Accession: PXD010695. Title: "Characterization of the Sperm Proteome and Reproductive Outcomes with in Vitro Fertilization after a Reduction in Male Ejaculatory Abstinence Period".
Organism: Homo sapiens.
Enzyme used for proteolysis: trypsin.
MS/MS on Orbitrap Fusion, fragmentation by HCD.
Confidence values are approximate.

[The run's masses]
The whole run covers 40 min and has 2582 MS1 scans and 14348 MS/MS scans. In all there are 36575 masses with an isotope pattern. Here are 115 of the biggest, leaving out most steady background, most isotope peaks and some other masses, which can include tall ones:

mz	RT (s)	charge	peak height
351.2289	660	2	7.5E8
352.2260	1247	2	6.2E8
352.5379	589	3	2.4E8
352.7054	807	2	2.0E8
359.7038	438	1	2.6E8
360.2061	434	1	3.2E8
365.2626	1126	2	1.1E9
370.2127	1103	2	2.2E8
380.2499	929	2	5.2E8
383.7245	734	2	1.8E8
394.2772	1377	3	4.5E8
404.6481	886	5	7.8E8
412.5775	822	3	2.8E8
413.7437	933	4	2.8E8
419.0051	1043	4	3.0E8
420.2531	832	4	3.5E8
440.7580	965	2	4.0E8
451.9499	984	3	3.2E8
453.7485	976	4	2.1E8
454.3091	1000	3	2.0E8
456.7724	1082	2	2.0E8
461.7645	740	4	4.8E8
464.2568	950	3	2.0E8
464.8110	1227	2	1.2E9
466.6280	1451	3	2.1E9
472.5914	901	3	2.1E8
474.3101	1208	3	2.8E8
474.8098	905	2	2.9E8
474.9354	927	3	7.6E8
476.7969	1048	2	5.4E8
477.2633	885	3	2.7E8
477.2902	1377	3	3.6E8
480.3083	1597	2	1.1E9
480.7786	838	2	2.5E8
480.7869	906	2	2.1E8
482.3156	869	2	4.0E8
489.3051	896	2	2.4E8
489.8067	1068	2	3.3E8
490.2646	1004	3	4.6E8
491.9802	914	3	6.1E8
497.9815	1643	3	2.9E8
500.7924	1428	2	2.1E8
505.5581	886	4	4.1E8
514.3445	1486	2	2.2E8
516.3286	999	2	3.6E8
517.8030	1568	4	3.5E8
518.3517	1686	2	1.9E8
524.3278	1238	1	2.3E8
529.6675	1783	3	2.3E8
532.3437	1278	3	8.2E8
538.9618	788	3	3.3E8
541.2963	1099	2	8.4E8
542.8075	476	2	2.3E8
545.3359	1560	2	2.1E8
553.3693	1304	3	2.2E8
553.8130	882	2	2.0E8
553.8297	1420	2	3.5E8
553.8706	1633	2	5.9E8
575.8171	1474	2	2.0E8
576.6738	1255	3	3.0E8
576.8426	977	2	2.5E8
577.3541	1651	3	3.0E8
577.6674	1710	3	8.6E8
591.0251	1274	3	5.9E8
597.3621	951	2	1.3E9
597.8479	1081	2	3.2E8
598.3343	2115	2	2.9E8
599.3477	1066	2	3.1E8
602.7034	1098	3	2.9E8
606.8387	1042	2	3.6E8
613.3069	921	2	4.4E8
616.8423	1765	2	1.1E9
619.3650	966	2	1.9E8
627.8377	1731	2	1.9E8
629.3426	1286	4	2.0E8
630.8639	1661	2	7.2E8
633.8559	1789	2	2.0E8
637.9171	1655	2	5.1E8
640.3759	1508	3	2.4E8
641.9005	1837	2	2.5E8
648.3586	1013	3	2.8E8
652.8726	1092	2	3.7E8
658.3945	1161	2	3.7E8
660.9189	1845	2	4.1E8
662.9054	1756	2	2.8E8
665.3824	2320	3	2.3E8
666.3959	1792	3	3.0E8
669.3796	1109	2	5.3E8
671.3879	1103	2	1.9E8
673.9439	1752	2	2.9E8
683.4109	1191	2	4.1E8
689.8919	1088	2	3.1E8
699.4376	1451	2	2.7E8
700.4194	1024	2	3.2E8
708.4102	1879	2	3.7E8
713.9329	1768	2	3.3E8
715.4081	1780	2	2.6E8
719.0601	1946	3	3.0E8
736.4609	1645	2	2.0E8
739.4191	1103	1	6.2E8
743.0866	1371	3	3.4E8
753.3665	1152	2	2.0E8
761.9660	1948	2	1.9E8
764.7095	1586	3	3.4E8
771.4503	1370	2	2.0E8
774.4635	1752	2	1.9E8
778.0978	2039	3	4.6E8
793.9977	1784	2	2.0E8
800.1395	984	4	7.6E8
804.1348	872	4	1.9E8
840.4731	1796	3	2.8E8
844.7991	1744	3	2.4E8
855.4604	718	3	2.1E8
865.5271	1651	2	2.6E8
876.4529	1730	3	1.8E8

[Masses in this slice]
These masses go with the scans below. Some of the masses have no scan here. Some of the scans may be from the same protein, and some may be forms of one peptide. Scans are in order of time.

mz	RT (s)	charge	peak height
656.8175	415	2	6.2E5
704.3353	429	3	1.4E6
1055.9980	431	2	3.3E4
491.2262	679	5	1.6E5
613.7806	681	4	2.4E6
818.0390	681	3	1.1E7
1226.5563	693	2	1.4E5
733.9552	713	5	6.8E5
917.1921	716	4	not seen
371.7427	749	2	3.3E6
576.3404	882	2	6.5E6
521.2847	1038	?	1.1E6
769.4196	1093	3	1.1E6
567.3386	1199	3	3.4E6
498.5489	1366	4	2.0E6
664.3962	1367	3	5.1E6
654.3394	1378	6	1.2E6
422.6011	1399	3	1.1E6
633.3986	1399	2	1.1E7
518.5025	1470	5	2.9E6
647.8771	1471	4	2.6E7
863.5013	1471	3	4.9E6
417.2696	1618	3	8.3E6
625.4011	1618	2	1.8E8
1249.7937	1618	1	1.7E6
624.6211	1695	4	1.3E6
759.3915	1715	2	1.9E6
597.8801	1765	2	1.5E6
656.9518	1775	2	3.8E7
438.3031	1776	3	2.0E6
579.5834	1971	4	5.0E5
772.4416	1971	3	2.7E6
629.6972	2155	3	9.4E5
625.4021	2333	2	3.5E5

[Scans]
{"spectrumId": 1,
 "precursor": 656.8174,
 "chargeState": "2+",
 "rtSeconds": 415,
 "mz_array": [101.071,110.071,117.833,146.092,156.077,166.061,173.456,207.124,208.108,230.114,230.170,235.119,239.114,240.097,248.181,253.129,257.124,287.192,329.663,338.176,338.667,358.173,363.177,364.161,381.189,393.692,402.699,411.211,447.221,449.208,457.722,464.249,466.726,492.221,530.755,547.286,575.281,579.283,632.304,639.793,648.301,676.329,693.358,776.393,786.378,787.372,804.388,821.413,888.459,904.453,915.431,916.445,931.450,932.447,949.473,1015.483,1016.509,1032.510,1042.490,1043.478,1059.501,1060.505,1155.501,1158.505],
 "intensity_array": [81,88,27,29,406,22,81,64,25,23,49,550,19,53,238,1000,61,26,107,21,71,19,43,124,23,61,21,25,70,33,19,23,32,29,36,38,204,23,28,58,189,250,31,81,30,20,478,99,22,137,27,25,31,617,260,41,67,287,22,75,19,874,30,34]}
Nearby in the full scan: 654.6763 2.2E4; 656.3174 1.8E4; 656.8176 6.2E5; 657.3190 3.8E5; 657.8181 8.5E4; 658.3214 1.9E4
Proposed sequence: (tmt)-GC(cam)QTQQQPH (confident)
Peaks accounted for: y1 = 156.077 | y2 = 253.129 | y3 = 381.189 | b1 = 287.192 | b2 = 447.221 | b3 = 575.281 | b4 = 676.329 | b5 = 804.388 | b6 = 932.447 | b7 = 1060.505 | y2-H2O = 235.119 | y3-H2O = 363.177 | y3-NH3 = 364.161 | y4-NH3 = 492.221 | b5-H2O = 786.378 | b7-H2O = 1042.490 | b7-NH3 = 1043.478 | a3 = 547.286 | a5 = 776.393 | a6 = 904.453 | a7 = 1032.510 | prec-NH3(2+) = 648.301 | internal QT = 230.114 | internal QQ = 257.124 | internal QTQ = 358.173 | imm Q = 101.071 | imm H = 110.071 | whole tag = 230.170

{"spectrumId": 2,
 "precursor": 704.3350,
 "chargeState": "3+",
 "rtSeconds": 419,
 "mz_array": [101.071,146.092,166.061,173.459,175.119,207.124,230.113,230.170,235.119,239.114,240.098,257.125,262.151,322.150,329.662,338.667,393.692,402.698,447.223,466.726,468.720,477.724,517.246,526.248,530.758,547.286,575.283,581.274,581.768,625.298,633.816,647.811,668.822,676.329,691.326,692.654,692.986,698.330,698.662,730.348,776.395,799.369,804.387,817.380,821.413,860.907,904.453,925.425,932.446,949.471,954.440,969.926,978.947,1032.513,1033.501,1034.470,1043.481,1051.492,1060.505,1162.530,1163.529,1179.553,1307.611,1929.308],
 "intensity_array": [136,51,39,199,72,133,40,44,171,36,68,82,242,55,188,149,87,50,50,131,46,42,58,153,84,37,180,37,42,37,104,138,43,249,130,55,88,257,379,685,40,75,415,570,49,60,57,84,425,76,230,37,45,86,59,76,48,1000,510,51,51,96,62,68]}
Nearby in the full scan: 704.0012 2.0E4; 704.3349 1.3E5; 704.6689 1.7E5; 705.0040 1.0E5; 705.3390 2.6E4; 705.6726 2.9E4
Compared with scan 1, this peptide measures about 798.36 Da heavier. Recurring here: that scan's b2, b3, b4, b5, b6 and b7. Shifted by that mass: scan 1's y1 to 954.440 (y8 here), y2 to 1051.492 (y9 here), y3 to 1179.553 (y10 here).
Proposed sequence: (tmt)-GC(cam)QTQQQPHSPQNESR (confident)
Peaks accounted for: y1 = 175.119 | y2 = 262.151 | y6 = 730.348 | y7 = 817.380 | y8 = 954.440 | y8(2+) = 477.724 | y9 = 1051.492 | y9(2+) = 526.248 | y10 = 1179.553 | y11 = 1307.611 | b2 = 447.223 | b3 = 575.283 | b4 = 676.329 | b5 = 804.387 | b6 = 932.446 | b7 = 1060.505 | b9(2+) = 647.811 | b10(2+) = 691.326 | b13(2+) = 860.907 | b14(2+) = 925.425 | y7-H2O = 799.369 | y8-H2O(2+) = 468.720 | y9-NH3 = 1034.470 | y9-H2O(2+) = 517.246 | y10-NH3 = 1162.530 | y10-H2O(2+) = 581.274 | y10-NH3(2+) = 581.768 | b7-NH3 = 1043.481 | a3 = 547.286 | a5 = 776.395 | a6 = 904.453 | a7 = 1032.513 | prec-H2O(3+) = 698.330 | prec-NH3(3+) = 698.662 | internal PH-CO = 207.124 | internal QT = 230.113 | internal PH = 235.119 | internal QQ = 257.125 | internal PHS = 322.150 | imm Q = 101.071 | whole tag = 230.170 | y10-NH3 M+1 = 1163.529

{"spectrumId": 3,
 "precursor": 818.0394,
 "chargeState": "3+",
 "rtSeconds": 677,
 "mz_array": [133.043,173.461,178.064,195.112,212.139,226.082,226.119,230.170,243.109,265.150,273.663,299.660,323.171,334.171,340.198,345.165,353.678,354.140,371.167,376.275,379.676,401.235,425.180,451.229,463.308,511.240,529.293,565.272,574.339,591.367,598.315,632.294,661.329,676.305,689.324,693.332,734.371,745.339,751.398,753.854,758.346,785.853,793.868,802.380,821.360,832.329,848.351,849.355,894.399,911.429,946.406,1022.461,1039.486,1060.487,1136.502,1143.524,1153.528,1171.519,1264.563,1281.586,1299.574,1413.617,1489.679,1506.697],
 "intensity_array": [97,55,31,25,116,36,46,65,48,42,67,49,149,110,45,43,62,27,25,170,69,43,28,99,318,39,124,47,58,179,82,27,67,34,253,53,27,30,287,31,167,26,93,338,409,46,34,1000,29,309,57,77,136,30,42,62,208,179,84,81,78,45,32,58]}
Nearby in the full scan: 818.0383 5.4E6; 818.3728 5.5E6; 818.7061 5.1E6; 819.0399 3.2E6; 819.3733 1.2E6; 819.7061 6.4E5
Proposed sequence: (tmt)-GNQC(cam)C(cam)PPQQNQC(cam)C(cam)QSK(tmt) (confident)
Peaks accounted for: y1 = 376.275 | y2 = 463.308 | y3 = 591.367 | y4 = 751.398 | y5 = 911.429 | y6 = 1039.486 | y7 = 1153.528 | y8 = 1281.586 | y10 = 1506.697 | y10(2+) = 753.854 | y11(2+) = 802.380 | b2 = 401.235 | b3 = 529.293 | b4 = 689.324 | b5 = 849.355 | b6 = 946.406 | b8 = 1171.519 | b9 = 1299.574 | b10 = 1413.617 | y3-NH3 = 574.339 | y4-NH3 = 734.371 | y5-NH3 = 894.399 | y6-NH3 = 1022.461 | y6-H2O(2+) = 511.240 | y7-NH3 = 1136.502 | y8-NH3 = 1264.563 | y8-H2O(2+) = 632.294 | y10-NH3 = 1489.679 | y10-NH3(2+) = 745.339 | y11-NH3(2+) = 793.868 | b5-NH3 = 832.329 | a4 = 661.329 | a5 = 821.360 | a8 = 1143.524 | internal PP = 195.112 | internal PQ = 226.119 | internal NQ = 243.109 | internal PPQ = 323.171 | internal QQN = 371.167 | internal PPQQ = 451.229 | internal PPQQN = 565.272 | internal PPQQNQ = 693.332 | imm C(cam) = 133.043 | whole tag = 230.170

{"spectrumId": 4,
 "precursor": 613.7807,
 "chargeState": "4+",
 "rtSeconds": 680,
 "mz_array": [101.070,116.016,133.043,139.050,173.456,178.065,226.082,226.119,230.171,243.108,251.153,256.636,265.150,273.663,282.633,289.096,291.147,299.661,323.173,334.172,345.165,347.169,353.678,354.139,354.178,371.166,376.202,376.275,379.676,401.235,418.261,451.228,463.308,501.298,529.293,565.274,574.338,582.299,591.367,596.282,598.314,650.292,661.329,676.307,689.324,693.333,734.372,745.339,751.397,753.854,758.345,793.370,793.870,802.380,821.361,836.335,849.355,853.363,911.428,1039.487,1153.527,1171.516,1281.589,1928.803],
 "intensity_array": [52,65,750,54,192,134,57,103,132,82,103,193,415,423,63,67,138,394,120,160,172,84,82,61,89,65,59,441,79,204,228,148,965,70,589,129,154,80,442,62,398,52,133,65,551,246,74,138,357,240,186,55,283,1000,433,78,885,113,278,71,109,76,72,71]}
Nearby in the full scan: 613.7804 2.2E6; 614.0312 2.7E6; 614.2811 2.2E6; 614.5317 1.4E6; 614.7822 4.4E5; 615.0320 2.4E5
The same neutral mass as scan 3, at another charge and at about the same time. The peaks in common include scan 3's y3, y4, y5, y6, y7, y8, y10(2+) and y11(2+).
Proposed sequence: (tmt)-GNQC(cam)C(cam)PPQQNQC(cam)C(cam)QSK(tmt) (confident)
Peaks accounted for: y1 = 376.275 | y2 = 463.308 | y3 = 591.367 | y4 = 751.397 | y4(2+) = 376.202 | y5 = 911.428 | y6 = 1039.487 | y7 = 1153.527 | y8 = 1281.589 | y10(2+) = 753.854 | y11(2+) = 802.380 | b2 = 401.235 | b3 = 529.293 | b4 = 689.324 | b5 = 849.355 | b8 = 1171.516 | y3-NH3 = 574.338 | y4-NH3 = 734.372 | y10-NH3(2+) = 745.339 | y11-H2O(2+) = 793.370 | y11-NH3(2+) = 793.870 | a3 = 501.298 | a4 = 661.329 | a5 = 821.361 | internal PQ = 226.119 | internal NQ = 243.108 | internal QC(cam) = 289.096 | internal PPQ = 323.173 | internal PQQ = 354.178 | internal QQN = 371.166 | internal PPQQ = 451.228 | internal PPQQN = 565.274 | internal PQQNQ = 596.282 | internal PPQQNQ = 693.333 | imm Q = 101.070 | imm C(cam) = 133.043 | whole tag = 230.171

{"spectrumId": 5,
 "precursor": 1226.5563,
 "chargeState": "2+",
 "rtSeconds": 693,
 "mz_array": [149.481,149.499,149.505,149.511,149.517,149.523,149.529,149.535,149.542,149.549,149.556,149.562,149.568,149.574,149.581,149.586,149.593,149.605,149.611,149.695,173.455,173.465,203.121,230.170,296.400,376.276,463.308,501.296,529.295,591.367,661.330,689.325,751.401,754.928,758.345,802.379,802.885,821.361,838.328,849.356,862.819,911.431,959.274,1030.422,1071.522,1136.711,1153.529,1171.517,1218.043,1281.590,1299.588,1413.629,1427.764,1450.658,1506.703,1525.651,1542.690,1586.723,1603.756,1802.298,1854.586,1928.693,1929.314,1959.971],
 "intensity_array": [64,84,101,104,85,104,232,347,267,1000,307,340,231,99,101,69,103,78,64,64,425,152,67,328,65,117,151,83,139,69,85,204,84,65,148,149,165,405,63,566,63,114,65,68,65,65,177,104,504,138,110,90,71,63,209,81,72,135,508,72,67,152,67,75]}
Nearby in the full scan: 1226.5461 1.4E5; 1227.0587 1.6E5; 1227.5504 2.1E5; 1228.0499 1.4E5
Same neutral mass as scan 3, at another charge and at about the same time. Recurring here: that scan's y2, y3, y4, y5, y7, y8, y10 and y11(2+).
Proposed sequence: (tmt)-GNQC(cam)C(cam)PPQQNQC(cam)C(cam)QSK(tmt) (confident)
Peaks accounted for: y1 = 376.276 | y2 = 463.308 | y3 = 591.367 | y4 = 751.401 | y5 = 911.431 | y7 = 1153.529 | y8 = 1281.590 | y10 = 1506.703 | y11 = 1603.756 | y11(2+) = 802.379 | b3 = 529.295 | b4 = 689.325 | b5 = 849.356 | b8 = 1171.517 | b9 = 1299.588 | b10 = 1413.629 | y11-NH3 = 1586.723 | a3 = 501.296 | a4 = 661.330 | a5 = 821.361 | prec-NH3(2+) = 1218.043 | whole tag = 230.170 | y11(2+) M+1 = 802.885

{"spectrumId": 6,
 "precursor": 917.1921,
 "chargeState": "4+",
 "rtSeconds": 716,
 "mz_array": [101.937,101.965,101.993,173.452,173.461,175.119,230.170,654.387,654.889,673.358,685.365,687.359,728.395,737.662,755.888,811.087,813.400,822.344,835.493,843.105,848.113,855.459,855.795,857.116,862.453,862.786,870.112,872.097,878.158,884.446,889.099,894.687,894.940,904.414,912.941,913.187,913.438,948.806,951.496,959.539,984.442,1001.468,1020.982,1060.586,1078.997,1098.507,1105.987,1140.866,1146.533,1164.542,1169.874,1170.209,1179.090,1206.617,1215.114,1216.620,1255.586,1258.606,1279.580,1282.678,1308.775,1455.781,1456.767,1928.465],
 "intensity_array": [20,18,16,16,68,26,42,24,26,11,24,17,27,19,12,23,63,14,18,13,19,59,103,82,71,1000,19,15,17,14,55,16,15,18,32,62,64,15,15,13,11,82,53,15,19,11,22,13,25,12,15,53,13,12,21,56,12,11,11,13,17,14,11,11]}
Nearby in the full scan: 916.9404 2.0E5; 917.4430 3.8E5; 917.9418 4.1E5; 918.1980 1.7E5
Proposed sequence: (tmt)-GSQC(cam)C(cam)PPK(tmt)HN(deam)HC(cam)C(cam)QPK(tmt)PPC(cam)C(cam)IQAR (probable); alternatively (tmt)-GSQC(cam)C(cam)PPK(tmt)HNHC(cam)C(cam)QPK(tmt)PPC(cam)C(cam)IQAR via the M+1 peak (unlikely)
The extra dalton could be deamidation or an isotope peak.
Peaks accounted for (top candidate): y1 = 175.119 | y7 = 904.414 | y8 = 1001.468 | y10 = 1455.781 | y10(2+) = 728.395 | y14(2+) = 1020.982 | y19(3+) = 948.806 | b5 = 822.344 | b8(2+) = 687.359 | b9(2+) = 755.888 | b10(2+) = 813.400 | b14(2+) = 1105.987 | b14(3+) = 737.662 | b16(3+) = 889.099 | b22(3+) = 1140.866 | b23(3+) = 1164.542 | y8-NH3 = 984.442 | prec-NH3(4+) = 912.941 | whole tag = 230.170 | prec-NH3(4+) M+1 = 913.187 | prec-NH3(4+) M+2 = 913.438

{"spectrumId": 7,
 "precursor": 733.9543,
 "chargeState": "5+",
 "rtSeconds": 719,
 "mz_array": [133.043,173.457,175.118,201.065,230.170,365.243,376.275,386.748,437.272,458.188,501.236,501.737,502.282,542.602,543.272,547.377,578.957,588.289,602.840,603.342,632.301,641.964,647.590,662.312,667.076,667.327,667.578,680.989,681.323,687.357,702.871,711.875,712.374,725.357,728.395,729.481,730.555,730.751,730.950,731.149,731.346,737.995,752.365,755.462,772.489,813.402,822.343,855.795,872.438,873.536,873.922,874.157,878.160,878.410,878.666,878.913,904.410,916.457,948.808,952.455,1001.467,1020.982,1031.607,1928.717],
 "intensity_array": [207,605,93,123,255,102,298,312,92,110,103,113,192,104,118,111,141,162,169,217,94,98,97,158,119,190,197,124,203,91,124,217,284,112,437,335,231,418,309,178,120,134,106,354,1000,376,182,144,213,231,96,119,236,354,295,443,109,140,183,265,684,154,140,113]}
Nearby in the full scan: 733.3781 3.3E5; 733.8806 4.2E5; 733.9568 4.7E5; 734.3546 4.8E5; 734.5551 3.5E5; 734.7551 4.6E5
Same neutral mass as scan 6, at another charge and at about the same time. Recurring here: scan 6's b8(2+), b10(2+), y1, y7, y8, y10(2+), y14(2+) and y19(3+).
Proposed sequence: (tmt)-GSQC(cam)C(cam)PPK(tmt)HN(deam)HC(cam)C(cam)QPK(tmt)PPC(cam)C(cam)IQAR (probable)
Peaks accounted for: y1 = 175.118 | y7 = 904.410 | y8 = 1001.467 | y8(2+) = 501.236 | y10(2+) = 728.395 | y12(2+) = 872.438 | y13(2+) = 952.455 | y14(2+) = 1020.982 | y14(3+) = 680.989 | y18(3+) = 916.457 | y19(3+) = 948.808 | b3 = 502.282 | b4 = 662.312 | b5 = 822.343 | b8(2+) = 687.357 | b10(2+) = 813.402 | b10(3+) = 542.602 | b11(3+) = 588.289 | prec-NH3(5+) = 730.555 | imm C(cam) = 133.043 | whole tag = 230.170 | y8(2+) M+1 = 501.737 | y14(3+) M+1 = 681.323 | prec-NH3(5+) M+1 = 730.751 | prec-NH3(5+) M+2 = 730.950 | prec-NH3(5+) M+3 = 731.149

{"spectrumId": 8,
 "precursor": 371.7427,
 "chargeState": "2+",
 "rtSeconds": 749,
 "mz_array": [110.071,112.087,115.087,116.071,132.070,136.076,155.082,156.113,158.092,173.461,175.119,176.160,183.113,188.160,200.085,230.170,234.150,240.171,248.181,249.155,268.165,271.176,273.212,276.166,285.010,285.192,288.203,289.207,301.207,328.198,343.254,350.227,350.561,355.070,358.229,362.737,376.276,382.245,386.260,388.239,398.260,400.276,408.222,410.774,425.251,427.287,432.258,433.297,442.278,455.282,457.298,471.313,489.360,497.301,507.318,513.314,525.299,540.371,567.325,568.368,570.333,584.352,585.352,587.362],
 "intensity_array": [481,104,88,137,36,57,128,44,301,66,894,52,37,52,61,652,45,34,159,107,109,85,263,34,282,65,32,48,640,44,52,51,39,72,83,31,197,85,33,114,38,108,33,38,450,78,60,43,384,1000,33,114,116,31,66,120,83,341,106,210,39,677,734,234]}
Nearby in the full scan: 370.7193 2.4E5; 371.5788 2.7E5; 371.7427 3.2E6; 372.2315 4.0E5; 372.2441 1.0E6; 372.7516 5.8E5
Proposed sequence: no peptide assigned

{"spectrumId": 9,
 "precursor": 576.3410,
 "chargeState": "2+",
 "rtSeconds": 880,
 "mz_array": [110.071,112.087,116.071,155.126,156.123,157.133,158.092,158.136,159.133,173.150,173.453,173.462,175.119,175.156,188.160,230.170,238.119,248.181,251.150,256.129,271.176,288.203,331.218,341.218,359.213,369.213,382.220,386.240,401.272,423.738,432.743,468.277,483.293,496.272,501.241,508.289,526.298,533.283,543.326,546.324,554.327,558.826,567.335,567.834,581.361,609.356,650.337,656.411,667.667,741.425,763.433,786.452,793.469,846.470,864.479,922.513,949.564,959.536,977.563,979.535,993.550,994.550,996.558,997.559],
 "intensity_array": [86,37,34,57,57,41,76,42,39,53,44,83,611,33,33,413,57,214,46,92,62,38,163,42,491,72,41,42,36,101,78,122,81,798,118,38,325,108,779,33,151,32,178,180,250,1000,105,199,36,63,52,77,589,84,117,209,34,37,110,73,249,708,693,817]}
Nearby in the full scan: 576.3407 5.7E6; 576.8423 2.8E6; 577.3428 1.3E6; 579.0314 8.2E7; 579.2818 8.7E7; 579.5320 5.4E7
Proposed sequence: (tmt)-EHIPGTLR (confident)
Peaks accounted for: y1 = 175.119 | y2 = 288.203 | y5 = 543.326 | y6 = 656.411 | y7 = 793.469 | b1 = 359.213 | b2 = 496.272 | b3 = 609.356 | b5 = 763.433 | b5(2+) = 382.220 | b6 = 864.479 | b6(2+) = 432.743 | b7 = 977.563 | y1-NH3 = 158.092 | y2-NH3 = 271.176 | y5-NH3 = 526.298 | b6-H2O = 846.470 | b6-H2O(2+) = 423.738 | a1 = 331.218 | a2 = 468.277 | a3 = 581.361 | a7 = 949.564 | prec-H2O(2+) = 567.335 | internal PGT-H2O = 238.119 | internal HI = 251.150 | internal PGT = 256.129 | internal IPGT = 369.213 | imm H = 110.071 | imm R-NH3 = 112.087 | whole tag = 230.170 | prec-H2O(2+) M+1 = 567.834

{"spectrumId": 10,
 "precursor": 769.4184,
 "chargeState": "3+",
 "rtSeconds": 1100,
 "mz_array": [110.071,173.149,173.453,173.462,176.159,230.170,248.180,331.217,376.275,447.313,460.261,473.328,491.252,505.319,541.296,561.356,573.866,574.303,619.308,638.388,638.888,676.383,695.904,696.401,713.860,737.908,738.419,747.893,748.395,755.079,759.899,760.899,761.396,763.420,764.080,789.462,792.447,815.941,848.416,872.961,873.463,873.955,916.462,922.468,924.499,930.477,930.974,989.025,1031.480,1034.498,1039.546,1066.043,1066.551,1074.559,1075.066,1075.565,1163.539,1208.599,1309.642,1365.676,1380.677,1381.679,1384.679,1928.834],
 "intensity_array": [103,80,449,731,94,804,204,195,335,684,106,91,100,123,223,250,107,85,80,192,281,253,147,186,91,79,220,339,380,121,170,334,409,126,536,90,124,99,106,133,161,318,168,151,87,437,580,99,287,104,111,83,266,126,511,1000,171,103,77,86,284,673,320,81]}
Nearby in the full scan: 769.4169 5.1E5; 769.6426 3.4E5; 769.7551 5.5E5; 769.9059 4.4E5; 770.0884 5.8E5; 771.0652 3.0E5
Proposed sequence: (tmt)-TENLNDDEK(tmt)LN(deam)NAK(tmt) (likely); alternatively (tmt)-TENLNDDEK(tmt)LNN(deam)AK(tmt) (unlikely)
Positional isomers that this scan does not fully resolve.
Peaks accounted for (top candidate): y1 = 376.275 | y2 = 447.313 | y3 = 561.356 | y4 = 676.383 | y5 = 789.462 | y6(2+) = 573.866 | y7(2+) = 638.388 | y8(2+) = 695.904 | b1 = 331.217 | b2 = 460.261 | b3 = 574.303 | b6 = 916.462 | b7 = 1031.480 | b10(2+) = 815.941 | b11(2+) = 873.463 | b12(2+) = 930.477 | prec-H2O(3+) = 763.420 | whole tag = 230.170 | y7(2+) M+1 = 638.888 | y8(2+) M+1 = 696.401 | b12(2+) M+1 = 930.974

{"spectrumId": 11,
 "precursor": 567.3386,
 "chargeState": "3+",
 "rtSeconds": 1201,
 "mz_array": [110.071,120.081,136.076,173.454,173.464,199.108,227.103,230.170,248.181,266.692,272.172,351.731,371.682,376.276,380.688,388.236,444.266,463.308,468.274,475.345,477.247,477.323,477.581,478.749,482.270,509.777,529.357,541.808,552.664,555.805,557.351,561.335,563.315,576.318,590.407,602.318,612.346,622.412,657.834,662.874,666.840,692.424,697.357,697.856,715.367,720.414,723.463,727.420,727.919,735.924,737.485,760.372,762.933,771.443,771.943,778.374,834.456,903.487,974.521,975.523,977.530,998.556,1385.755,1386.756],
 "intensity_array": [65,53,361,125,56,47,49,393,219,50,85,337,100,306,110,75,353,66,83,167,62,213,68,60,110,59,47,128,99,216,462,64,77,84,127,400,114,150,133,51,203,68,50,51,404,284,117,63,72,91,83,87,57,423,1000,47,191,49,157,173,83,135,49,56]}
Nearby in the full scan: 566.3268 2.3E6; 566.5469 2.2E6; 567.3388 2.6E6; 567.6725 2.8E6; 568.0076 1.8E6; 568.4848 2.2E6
Proposed sequence: (tmt)-K(tmt)DC(cam)TFITK(tmt) (confident)
Peaks accounted for: y1 = 376.276 | y2 = 477.323 | y3 = 590.407 | y6 = 998.556 | b2(2+) = 351.731 | b4(2+) = 482.270 | b5(2+) = 555.805 | b6(2+) = 612.346 | b7(2+) = 662.874 | prec-H2O(3+) = 561.335 | imm F = 120.081 | whole tag = 230.170

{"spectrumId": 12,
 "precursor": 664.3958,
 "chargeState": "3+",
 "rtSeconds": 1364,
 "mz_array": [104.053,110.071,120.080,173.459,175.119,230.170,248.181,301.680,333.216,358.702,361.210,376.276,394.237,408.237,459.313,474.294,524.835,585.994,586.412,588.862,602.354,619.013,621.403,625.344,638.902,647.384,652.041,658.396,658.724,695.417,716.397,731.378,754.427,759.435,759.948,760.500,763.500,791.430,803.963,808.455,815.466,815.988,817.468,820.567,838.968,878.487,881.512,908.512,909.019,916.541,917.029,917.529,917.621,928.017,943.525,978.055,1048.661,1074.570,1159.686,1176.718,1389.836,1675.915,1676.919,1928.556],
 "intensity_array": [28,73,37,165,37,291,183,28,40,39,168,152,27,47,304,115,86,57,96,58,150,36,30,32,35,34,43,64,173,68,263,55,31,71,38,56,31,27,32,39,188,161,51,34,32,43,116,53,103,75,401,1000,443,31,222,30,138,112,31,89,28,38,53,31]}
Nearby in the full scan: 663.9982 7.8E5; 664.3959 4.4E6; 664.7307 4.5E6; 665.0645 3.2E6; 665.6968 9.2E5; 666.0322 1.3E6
Proposed sequence: (tmt)-MLQNVQMPSK(tmt)K(tmt) (confident)
Peaks accounted for: y1 = 376.276 | y3 = 820.567 | y4 = 917.621 | y4(2+) = 459.313 | y5 = 1048.661 | y5(2+) = 524.835 | y6 = 1176.718 | y6(2+) = 588.862 | y8 = 1389.836 | y8(2+) = 695.417 | y10(2+) = 815.988 | b1 = 361.210 | b2 = 474.294 | b3 = 602.354 | b4 = 716.397 | b5 = 815.466 | b6 = 943.525 | b7 = 1074.570 | b10(2+) = 808.455 | y6-NH3 = 1159.686 | a1 = 333.216 | prec-H2O(3+) = 658.396 | prec-NH3(3+) = 658.724 | imm M = 104.053 | whole tag = 230.170

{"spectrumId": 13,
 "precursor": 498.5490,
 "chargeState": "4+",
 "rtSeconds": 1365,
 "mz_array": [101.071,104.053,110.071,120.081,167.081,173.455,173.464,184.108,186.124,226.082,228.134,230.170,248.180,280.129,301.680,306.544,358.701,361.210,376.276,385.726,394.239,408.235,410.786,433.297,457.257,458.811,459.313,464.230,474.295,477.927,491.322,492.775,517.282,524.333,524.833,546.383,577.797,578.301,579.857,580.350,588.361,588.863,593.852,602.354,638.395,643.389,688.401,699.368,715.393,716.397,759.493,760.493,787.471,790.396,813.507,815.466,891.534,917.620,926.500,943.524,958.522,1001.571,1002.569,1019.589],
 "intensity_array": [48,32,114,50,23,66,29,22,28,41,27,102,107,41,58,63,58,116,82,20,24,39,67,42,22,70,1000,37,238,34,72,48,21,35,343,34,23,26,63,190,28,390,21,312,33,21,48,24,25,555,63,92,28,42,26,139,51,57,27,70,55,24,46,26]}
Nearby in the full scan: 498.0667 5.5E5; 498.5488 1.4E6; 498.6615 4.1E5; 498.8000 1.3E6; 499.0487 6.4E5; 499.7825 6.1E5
The same neutral mass as scan 12, in a different charge state and at about the same time. Recurring here: that scan's b4, b5, b6, y1, y4, y4(2+), y5(2+) and y6(2+).
Proposed sequence: (tmt)-MLQNVQMPSK(tmt)K(tmt) (confident)
Peaks accounted for: y1 = 376.276 | y3(2+) = 410.786 | y4 = 917.620 | y4(2+) = 459.313 | y4(3+) = 306.544 | y5(2+) = 524.833 | y6(2+) = 588.863 | y7(2+) = 638.395 | b1 = 361.210 | b2 = 474.295 | b3 = 602.354 | b4 = 716.397 | b5 = 815.466 | b6 = 943.524 | y6-H2O(2+) = 579.857 | y6-NH3(2+) = 580.350 | b4-NH3 = 699.368 | b6-NH3 = 926.500 | a4 = 688.401 | a5 = 787.471 | internal VQ = 228.134 | imm Q = 101.071 | imm M = 104.053 | whole tag = 230.170

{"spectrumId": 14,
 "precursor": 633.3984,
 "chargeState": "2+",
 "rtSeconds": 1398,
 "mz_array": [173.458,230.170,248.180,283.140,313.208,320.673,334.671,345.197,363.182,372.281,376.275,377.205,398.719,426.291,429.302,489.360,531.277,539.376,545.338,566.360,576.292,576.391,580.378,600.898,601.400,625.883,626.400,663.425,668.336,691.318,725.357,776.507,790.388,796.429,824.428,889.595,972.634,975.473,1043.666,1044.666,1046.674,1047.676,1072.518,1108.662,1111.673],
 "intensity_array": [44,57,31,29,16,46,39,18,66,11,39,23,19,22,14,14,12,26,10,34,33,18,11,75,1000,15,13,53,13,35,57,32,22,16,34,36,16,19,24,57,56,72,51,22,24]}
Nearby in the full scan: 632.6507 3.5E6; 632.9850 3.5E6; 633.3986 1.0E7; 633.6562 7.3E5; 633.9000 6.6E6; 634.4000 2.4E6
Proposed sequence: (tmt)-M(ox)LISSIK(tmt) (probable)
Peaks accounted for: y1 = 376.275 | y2 = 489.360 | y3 = 576.391 | y4 = 663.425 | y5 = 776.507 | y6 = 889.595 | b1 = 377.205 | b2-CH4SO = 426.291 | b3-CH4SO = 539.376 | prec-CH4SO(2+) = 601.400 | whole tag = 230.170
Likely interfering peptide: (tmt)-DWHGVPGQVDAAMAGR (3+, m/z 632.65): b2 = 531.277 | y6 = 576.292 | b3 = 668.336 | y7 = 691.318 | b4 = 725.357 | y8 = 790.388 | b5 = 824.428 | y10 = 975.473 | y11 = 1072.518

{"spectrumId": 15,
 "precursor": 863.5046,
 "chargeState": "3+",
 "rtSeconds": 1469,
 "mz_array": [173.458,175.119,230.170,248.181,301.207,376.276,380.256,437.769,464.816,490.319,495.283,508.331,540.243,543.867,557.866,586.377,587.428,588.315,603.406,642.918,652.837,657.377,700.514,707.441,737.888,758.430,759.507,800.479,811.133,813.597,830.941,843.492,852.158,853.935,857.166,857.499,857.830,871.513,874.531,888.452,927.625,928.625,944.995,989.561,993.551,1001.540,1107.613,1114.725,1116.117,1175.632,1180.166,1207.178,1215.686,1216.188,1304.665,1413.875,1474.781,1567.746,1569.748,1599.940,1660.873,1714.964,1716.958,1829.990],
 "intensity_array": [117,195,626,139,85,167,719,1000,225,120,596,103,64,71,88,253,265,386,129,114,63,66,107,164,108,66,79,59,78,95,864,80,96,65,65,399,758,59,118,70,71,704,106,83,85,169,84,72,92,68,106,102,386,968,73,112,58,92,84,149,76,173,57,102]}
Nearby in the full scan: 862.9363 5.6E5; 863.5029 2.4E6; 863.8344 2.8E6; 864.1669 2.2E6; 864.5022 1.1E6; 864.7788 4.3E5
Proposed sequence: (tmt)-K(tmt)ILDSVGIEADDDRLNK(tmt) (confident)
Peaks accounted for: y1 = 376.276 | y2 = 490.319 | y3 = 603.406 | y4 = 759.507 | y4(2+) = 380.256 | y5 = 874.531 | y5(2+) = 437.769 | y6 = 989.561 | y6(2+) = 495.283 | y8 = 1175.632 | y8(2+) = 588.315 | y9 = 1304.665 | y9(2+) = 652.837 | y11 = 1474.781 | y11(2+) = 737.888 | y13 = 1660.873 | y13(2+) = 830.941 | y14(2+) = 888.452 | y15(2+) = 944.995 | y16(2+) = 1001.540 | b1 = 587.428 | b2 = 700.514 | b3 = 813.597 | b4 = 928.625 | b4(2+) = 464.816 | b5(2+) = 508.331 | b6 = 1114.725 | b6(2+) = 557.866 | b7(2+) = 586.377 | b8(2+) = 642.918 | b9 = 1413.875 | b9(2+) = 707.441 | b11 = 1599.940 | b11(2+) = 800.479 | b12 = 1714.964 | b13 = 1829.990 | b14(2+) = 993.551 | prec-H2O(3+) = 857.499 | prec-NH3(3+) = 857.830 | whole tag = 230.170

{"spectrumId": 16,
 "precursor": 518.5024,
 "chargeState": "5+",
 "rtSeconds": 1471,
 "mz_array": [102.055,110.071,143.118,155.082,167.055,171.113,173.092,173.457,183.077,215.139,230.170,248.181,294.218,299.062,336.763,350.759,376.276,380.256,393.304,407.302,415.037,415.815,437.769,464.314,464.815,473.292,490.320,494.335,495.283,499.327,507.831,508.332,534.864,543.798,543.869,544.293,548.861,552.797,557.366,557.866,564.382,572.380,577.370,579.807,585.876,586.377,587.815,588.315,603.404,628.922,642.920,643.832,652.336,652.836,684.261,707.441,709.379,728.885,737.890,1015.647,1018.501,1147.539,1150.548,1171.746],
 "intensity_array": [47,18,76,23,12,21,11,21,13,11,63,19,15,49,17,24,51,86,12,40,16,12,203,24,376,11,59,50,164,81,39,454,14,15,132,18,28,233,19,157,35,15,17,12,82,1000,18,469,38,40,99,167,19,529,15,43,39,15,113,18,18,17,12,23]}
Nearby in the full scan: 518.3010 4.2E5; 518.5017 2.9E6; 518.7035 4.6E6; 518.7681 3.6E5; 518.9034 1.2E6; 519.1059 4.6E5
Same neutral mass as scan 15, at another charge and at about the same time. The peaks in common include that scan's y2, y3, y4(2+), y5(2+), y6(2+), y8(2+), y9(2+) and y11(2+).
Proposed sequence: (tmt)-K(tmt)ILDSVGIEADDDRLNK(tmt) (confident)
Peaks accounted for: y1 = 376.276 | y2 = 490.320 | y3 = 603.404 | y4(2+) = 380.256 | y5(2+) = 437.769 | y6(2+) = 495.283 | y7(2+) = 552.797 | y8(2+) = 588.315 | y9(2+) = 652.836 | y10(2+) = 709.379 | y11(2+) = 737.890 | b1(2+) = 294.218 | b2(2+) = 350.759 | b3(2+) = 407.302 | b4(2+) = 464.815 | b5 = 1015.647 | b5(2+) = 508.332 | b6(2+) = 557.866 | b7 = 1171.746 | b7(2+) = 586.377 | b8(2+) = 642.920 | b9(2+) = 707.441 | y2-NH3 = 473.292 | y8-NH3(2+) = 579.807 | y9-H2O(2+) = 643.832 | y11-H2O(2+) = 728.885 | b5-H2O(2+) = 499.327 | b6-H2O(2+) = 548.861 | b7-H2O(2+) = 577.370 | internal GI-CO = 143.118 | internal GI = 171.113 | imm E = 102.055 | whole tag = 230.170

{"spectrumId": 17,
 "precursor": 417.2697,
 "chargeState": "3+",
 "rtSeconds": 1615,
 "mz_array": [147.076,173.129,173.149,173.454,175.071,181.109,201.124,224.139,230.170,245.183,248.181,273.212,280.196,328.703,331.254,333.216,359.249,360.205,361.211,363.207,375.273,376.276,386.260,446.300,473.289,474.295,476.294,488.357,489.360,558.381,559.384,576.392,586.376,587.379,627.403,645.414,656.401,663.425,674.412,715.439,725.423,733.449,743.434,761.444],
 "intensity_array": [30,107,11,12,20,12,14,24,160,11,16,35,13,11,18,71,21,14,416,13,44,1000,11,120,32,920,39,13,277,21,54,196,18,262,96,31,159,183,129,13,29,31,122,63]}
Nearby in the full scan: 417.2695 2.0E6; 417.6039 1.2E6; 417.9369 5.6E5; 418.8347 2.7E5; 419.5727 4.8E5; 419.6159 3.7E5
Compared with scan 14, this peptide measures about 15.99 Da lighter. Recurring here: scan 14's y1, y2, y3 and y4. Moved by the same mass: scan 14's b1 to 361.211.
Proposed sequence: (tmt)-MLISSIK(tmt) (confident)
Peaks accounted for: y1 = 376.276 | y2 = 489.360 | y2(2+) = 245.183 | y3 = 576.392 | y4 = 663.425 | b1 = 361.211 | b2 = 474.295 | b3 = 587.379 | b4 = 674.412 | b5 = 761.444 | y1-NH3 = 359.249 | y3-H2O = 558.381 | y4-H2O = 645.414 | b4-H2O = 656.401 | b5-H2O = 743.434 | a1 = 333.216 | a2 = 446.300 | a3 = 559.384 | a5 = 733.449 | internal SS-CO = 147.076 | internal IS-CO = 173.129 | internal SS = 175.071 | internal IS = 201.124 | whole tag = 230.170

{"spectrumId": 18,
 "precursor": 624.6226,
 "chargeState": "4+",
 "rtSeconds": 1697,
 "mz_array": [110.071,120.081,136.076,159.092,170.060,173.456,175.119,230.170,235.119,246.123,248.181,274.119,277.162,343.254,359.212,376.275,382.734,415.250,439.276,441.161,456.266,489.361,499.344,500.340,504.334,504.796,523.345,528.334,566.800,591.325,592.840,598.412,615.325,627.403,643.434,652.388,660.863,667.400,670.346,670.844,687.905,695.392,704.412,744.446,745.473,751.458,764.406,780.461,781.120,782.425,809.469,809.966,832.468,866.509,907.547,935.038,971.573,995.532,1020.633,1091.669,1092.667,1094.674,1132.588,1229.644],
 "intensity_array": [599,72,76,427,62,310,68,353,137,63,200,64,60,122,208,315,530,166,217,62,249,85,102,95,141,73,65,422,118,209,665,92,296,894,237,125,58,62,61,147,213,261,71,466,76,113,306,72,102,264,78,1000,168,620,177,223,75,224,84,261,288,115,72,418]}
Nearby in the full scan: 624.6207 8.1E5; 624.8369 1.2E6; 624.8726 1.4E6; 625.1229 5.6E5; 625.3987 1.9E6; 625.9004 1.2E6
Proposed sequence: no peptide assigned
Seems to contain ions of: (tmt)-LGVVFEK(tmt) (2+, m/z 625.40): y1 = 376.275 | b3 = 499.344 | b4 = 598.412 | y3 = 652.388 | y4 = 751.458 | y6 = 907.547

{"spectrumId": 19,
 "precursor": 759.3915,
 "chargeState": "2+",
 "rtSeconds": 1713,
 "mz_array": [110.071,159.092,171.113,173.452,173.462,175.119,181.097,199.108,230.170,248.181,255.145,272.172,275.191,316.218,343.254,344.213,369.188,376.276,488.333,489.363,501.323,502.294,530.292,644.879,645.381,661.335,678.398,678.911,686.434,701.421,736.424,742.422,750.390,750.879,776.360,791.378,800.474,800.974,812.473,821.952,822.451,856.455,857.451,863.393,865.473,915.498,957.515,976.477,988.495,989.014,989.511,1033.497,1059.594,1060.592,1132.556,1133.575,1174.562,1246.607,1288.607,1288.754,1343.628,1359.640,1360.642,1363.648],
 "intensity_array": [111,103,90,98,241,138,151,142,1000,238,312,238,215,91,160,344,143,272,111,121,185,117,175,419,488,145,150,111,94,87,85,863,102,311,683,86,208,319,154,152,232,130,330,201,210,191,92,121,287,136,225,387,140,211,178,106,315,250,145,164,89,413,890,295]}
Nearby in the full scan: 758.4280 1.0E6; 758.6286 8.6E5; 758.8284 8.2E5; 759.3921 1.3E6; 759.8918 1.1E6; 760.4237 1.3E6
Proposed sequence: (tmt)-NWMN(deam)SLGVNPR (confident)
Peaks accounted for: y1 = 175.119 | y2 = 272.172 | y7 = 742.422 | y8 = 857.451 | y9 = 988.495 | y10 = 1174.562 | b1 = 344.213 | b2 = 530.292 | b3 = 661.335 | b4 = 776.360 | b5 = 863.393 | b6 = 976.477 | b7 = 1033.497 | b9 = 1246.607 | y2-NH3 = 255.145 | y3-NH3 = 369.188 | a1 = 316.218 | a2 = 502.294 | prec-H2O(2+) = 750.390 | prec-NH3(2+) = 750.879 | imm W = 159.092 | whole tag = 230.170

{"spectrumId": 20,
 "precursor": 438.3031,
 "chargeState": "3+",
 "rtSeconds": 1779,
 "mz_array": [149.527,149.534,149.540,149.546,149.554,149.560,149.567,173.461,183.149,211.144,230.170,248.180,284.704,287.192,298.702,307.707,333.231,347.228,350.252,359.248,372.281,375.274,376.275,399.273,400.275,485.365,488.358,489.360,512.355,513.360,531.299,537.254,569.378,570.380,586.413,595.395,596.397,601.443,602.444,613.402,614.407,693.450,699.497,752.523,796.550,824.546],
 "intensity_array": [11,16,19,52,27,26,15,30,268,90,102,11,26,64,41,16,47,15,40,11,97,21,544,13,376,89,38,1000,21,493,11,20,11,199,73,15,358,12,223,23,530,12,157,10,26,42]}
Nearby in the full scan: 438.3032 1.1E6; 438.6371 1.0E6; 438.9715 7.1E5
Proposed sequence: (tmt)-GLLTPIIK(tmt) (confident)
Peaks accounted for: y1 = 376.275 | y2 = 489.360 | y3 = 602.444 | y4 = 699.497 | y4(2+) = 350.252 | b1 = 287.192 | b2 = 400.275 | b3 = 513.360 | b4 = 614.407 | b6 = 824.546 | y1-NH3 = 359.248 | b4-H2O = 596.397 | b5-H2O = 693.450 | a2 = 372.281 | a3 = 485.365 | a4 = 586.413 | a6 = 796.550 | internal PI-CO = 183.149 | internal PI = 211.144 | whole tag = 230.170

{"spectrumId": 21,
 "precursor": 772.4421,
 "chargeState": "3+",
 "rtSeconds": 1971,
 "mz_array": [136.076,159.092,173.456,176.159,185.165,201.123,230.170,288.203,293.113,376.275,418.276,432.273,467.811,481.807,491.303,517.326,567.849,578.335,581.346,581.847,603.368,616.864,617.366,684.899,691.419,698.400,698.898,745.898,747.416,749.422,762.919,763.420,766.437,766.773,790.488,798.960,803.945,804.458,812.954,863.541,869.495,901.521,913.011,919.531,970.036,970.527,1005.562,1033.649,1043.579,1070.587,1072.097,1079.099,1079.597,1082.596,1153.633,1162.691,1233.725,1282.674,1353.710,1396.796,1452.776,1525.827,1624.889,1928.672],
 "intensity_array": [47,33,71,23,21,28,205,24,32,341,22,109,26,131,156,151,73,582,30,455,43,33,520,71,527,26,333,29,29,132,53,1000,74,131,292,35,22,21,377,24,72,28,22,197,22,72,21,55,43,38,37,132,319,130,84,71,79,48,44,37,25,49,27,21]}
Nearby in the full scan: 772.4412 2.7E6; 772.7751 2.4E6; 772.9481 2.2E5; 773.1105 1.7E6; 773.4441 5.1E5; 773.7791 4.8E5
Proposed sequence: (tmt)-FK(tmt)EVAEAYEVLSDK(tmt) (confident)
Peaks accounted for: y1 = 376.275 | y2 = 491.303 | y3 = 578.335 | y4 = 691.419 | y5 = 790.488 | y6 = 919.531 | y7 = 1082.596 | y8 = 1153.633 | y9 = 1282.674 | y10 = 1353.710 | y11 = 1452.776 | y13(2+) = 970.036 | b3 = 863.541 | b3(2+) = 432.273 | b4(2+) = 481.807 | b5 = 1033.649 | b5(2+) = 517.326 | b6 = 1162.691 | b6(2+) = 581.847 | b7 = 1233.725 | b7(2+) = 617.366 | b8 = 1396.796 | b8(2+) = 698.898 | b9 = 1525.827 | b9(2+) = 763.420 | b10 = 1624.889 | b10(2+) = 812.954 | b11(2+) = 869.495 | b12(2+) = 913.011 | b13(2+) = 970.527 | y6-H2O = 901.521 | b10-H2O(2+) = 803.945 | prec-H2O(3+) = 766.437 | prec-NH3(3+) = 766.773 | internal LS = 201.123 | internal YE = 293.113 | imm Y = 136.076 | whole tag = 230.170

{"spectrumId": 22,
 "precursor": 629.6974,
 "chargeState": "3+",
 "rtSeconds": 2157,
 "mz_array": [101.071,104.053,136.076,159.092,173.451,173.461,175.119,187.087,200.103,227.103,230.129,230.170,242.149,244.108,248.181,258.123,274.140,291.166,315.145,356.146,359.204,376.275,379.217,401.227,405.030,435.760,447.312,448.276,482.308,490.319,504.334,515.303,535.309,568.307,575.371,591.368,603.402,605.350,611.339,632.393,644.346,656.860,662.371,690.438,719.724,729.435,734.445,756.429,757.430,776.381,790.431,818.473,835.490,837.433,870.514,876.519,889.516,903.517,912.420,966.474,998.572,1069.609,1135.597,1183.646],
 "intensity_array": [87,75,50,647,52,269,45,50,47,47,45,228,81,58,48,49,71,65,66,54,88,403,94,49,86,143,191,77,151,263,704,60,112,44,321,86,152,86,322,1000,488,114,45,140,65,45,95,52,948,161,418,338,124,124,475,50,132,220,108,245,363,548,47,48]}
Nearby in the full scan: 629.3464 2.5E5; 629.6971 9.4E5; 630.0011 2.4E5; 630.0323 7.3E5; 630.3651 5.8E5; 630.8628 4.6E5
Proposed sequence: (tmt)-DLGELLQAWGAGAK(tmt) (confident)
Peaks accounted for: y1 = 376.275 | y2 = 447.312 | y3 = 504.334 | y4 = 575.371 | y5 = 632.393 | y6 = 818.473 | y7 = 889.516 | b3 = 515.303 | b4 = 644.346 | b5 = 757.430 | b6 = 870.514 | b7 = 998.572 | b8 = 1069.609 | y6-NH3(2+) = 401.227 | a5 = 729.435 | internal QA = 200.103 | internal AW-CO = 230.129 | internal LQ = 242.149 | internal WG = 244.108 | internal AW = 258.123 | internal AWG = 315.145 | imm Q = 101.071 | imm W = 159.092 | whole tag = 230.170

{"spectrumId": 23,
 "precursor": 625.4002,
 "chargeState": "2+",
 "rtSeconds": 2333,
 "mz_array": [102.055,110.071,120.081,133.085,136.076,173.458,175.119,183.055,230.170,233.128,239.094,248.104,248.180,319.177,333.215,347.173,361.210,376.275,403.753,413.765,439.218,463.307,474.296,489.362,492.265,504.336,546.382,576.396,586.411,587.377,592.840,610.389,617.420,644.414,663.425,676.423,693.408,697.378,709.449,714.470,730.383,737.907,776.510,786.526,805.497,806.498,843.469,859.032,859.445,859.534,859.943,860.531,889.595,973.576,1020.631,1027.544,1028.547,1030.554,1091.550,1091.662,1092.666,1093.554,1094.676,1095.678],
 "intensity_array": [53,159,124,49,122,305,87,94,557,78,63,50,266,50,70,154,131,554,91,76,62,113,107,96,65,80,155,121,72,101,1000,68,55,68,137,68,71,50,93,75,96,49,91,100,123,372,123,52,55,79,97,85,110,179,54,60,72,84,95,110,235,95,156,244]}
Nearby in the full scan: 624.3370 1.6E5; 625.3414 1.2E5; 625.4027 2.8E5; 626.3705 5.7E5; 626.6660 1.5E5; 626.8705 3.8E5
Same neutral mass as scan 17, in a different charge state, but 12 min later. Recurring here: scan 17's b1, b2, b3, y1, y2, y3 and y4.
Proposed sequence: (tmt)-MLISSIK(tmt) (confident)
Peaks accounted for: y1 = 376.275 | y2 = 489.362 | y3 = 576.396 | y4 = 663.425 | y5 = 776.510 | y6 = 889.595 | b1 = 361.210 | b2 = 474.296 | b3 = 587.377 | a1 = 333.215 | whole tag = 230.170

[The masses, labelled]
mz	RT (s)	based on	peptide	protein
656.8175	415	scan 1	(tmt)-GC(cam)QTQQQPH	SMCP
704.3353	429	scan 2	(tmt)-GC(cam)QTQQQPHSPQNESR	SMCP
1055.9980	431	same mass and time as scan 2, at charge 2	(tmt)-GC(cam)QTQQQPHSPQNESR	SMCP
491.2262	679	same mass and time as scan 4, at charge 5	(tmt)-GNQC(cam)C(cam)PPQQNQC(cam)C(cam)QSK(tmt)	SMCP
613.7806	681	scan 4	(tmt)-GNQC(cam)C(cam)PPQQNQC(cam)C(cam)QSK(tmt)	SMCP
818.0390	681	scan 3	(tmt)-GNQC(cam)C(cam)PPQQNQC(cam)C(cam)QSK(tmt)	SMCP
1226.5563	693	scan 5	(tmt)-GNQC(cam)C(cam)PPQQNQC(cam)C(cam)QSK(tmt)	SMCP
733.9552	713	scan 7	(tmt)-GSQC(cam)C(cam)PPK(tmt)HN(deam)HC(cam)C(cam)QPK(tmt)PPC(cam)C(cam)IQAR	SMCP
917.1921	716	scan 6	(tmt)-GSQC(cam)C(cam)PPK(tmt)HN(deam)HC(cam)C(cam)QPK(tmt)PPC(cam)C(cam)IQAR	SMCP
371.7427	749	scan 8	no label	-
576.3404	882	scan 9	(tmt)-EHIPGTLR	PDHX
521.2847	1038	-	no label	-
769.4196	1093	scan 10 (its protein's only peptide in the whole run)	(tmt)-TENLNDDEK(tmt)LN(deam)NAK(tmt) (site uncertain)	LCP1 (rests on one peptide)
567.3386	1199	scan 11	(tmt)-K(tmt)DC(cam)TFITK(tmt)	DPP4
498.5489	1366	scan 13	(tmt)-MLQNVQMPSK(tmt)K(tmt)	DPP4
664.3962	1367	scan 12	(tmt)-MLQNVQMPSK(tmt)K(tmt)	DPP4
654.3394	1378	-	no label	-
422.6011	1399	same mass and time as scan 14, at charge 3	(tmt)-M(ox)LISSIK(tmt)	IMPA1
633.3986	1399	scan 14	(tmt)-M(ox)LISSIK(tmt)	IMPA1
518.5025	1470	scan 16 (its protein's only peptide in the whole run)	(tmt)-K(tmt)ILDSVGIEADDDRLNK(tmt)	RPLP2 (rests on one peptide)
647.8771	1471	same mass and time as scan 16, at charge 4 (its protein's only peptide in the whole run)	(tmt)-K(tmt)ILDSVGIEADDDRLNK(tmt)	RPLP2 (rests on one peptide)
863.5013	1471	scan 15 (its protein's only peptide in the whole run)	(tmt)-K(tmt)ILDSVGIEADDDRLNK(tmt)	RPLP2 (rests on one peptide)
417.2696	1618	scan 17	(tmt)-MLISSIK(tmt)	IMPA1
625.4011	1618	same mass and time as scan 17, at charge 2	(tmt)-MLISSIK(tmt)	IMPA1
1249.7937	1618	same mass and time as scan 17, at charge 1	(tmt)-MLISSIK(tmt)	IMPA1
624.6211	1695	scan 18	no label	-
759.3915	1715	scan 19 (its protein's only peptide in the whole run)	(tmt)-NWMN(deam)SLGVNPR	LCP1 (rests on one peptide)
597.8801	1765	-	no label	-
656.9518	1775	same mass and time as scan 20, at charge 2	(tmt)-GLLTPIIK(tmt)	PDHX
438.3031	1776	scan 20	(tmt)-GLLTPIIK(tmt)	PDHX
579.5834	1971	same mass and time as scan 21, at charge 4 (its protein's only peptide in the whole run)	(tmt)-FK(tmt)EVAEAYEVLSDK(tmt)	DNAJB2 (rests on one peptide)
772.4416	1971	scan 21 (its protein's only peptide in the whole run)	(tmt)-FK(tmt)EVAEAYEVLSDK(tmt)	DNAJB2 (rests on one peptide)
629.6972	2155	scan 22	(tmt)-DLGELLQAWGAGAK(tmt)	CCDC22
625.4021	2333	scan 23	(tmt)-MLISSIK(tmt)	IMPA1

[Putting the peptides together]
- Scans 1, 2, 3, 4, 5, 6 and 7: 4 peptides of Sperm mitochondrial-associated cysteine-rich protein (SMCP, P49901). These scans cover residues 15-30, 47-70 and 98-113 of its 116 residues.
- Scans 9 and 20: 2 peptides of Pyruvate dehydrogenase protein X component, mitochondrial (PDHX, O00330). These scans cover residues 174-181 and 372-379 of its 501 residues.
- Scans 10 and 19: 2 peptides of Plastin-2 (LCP1, P13796). These scans cover residues 402-412 and 571-584 of its 627 residues.
- Scans 11, 12 and 13: 2 peptides of Dipeptidyl peptidase 4 (DPP4, P27487). These scans cover residues 392-399 and 503-513 of its 766 residues.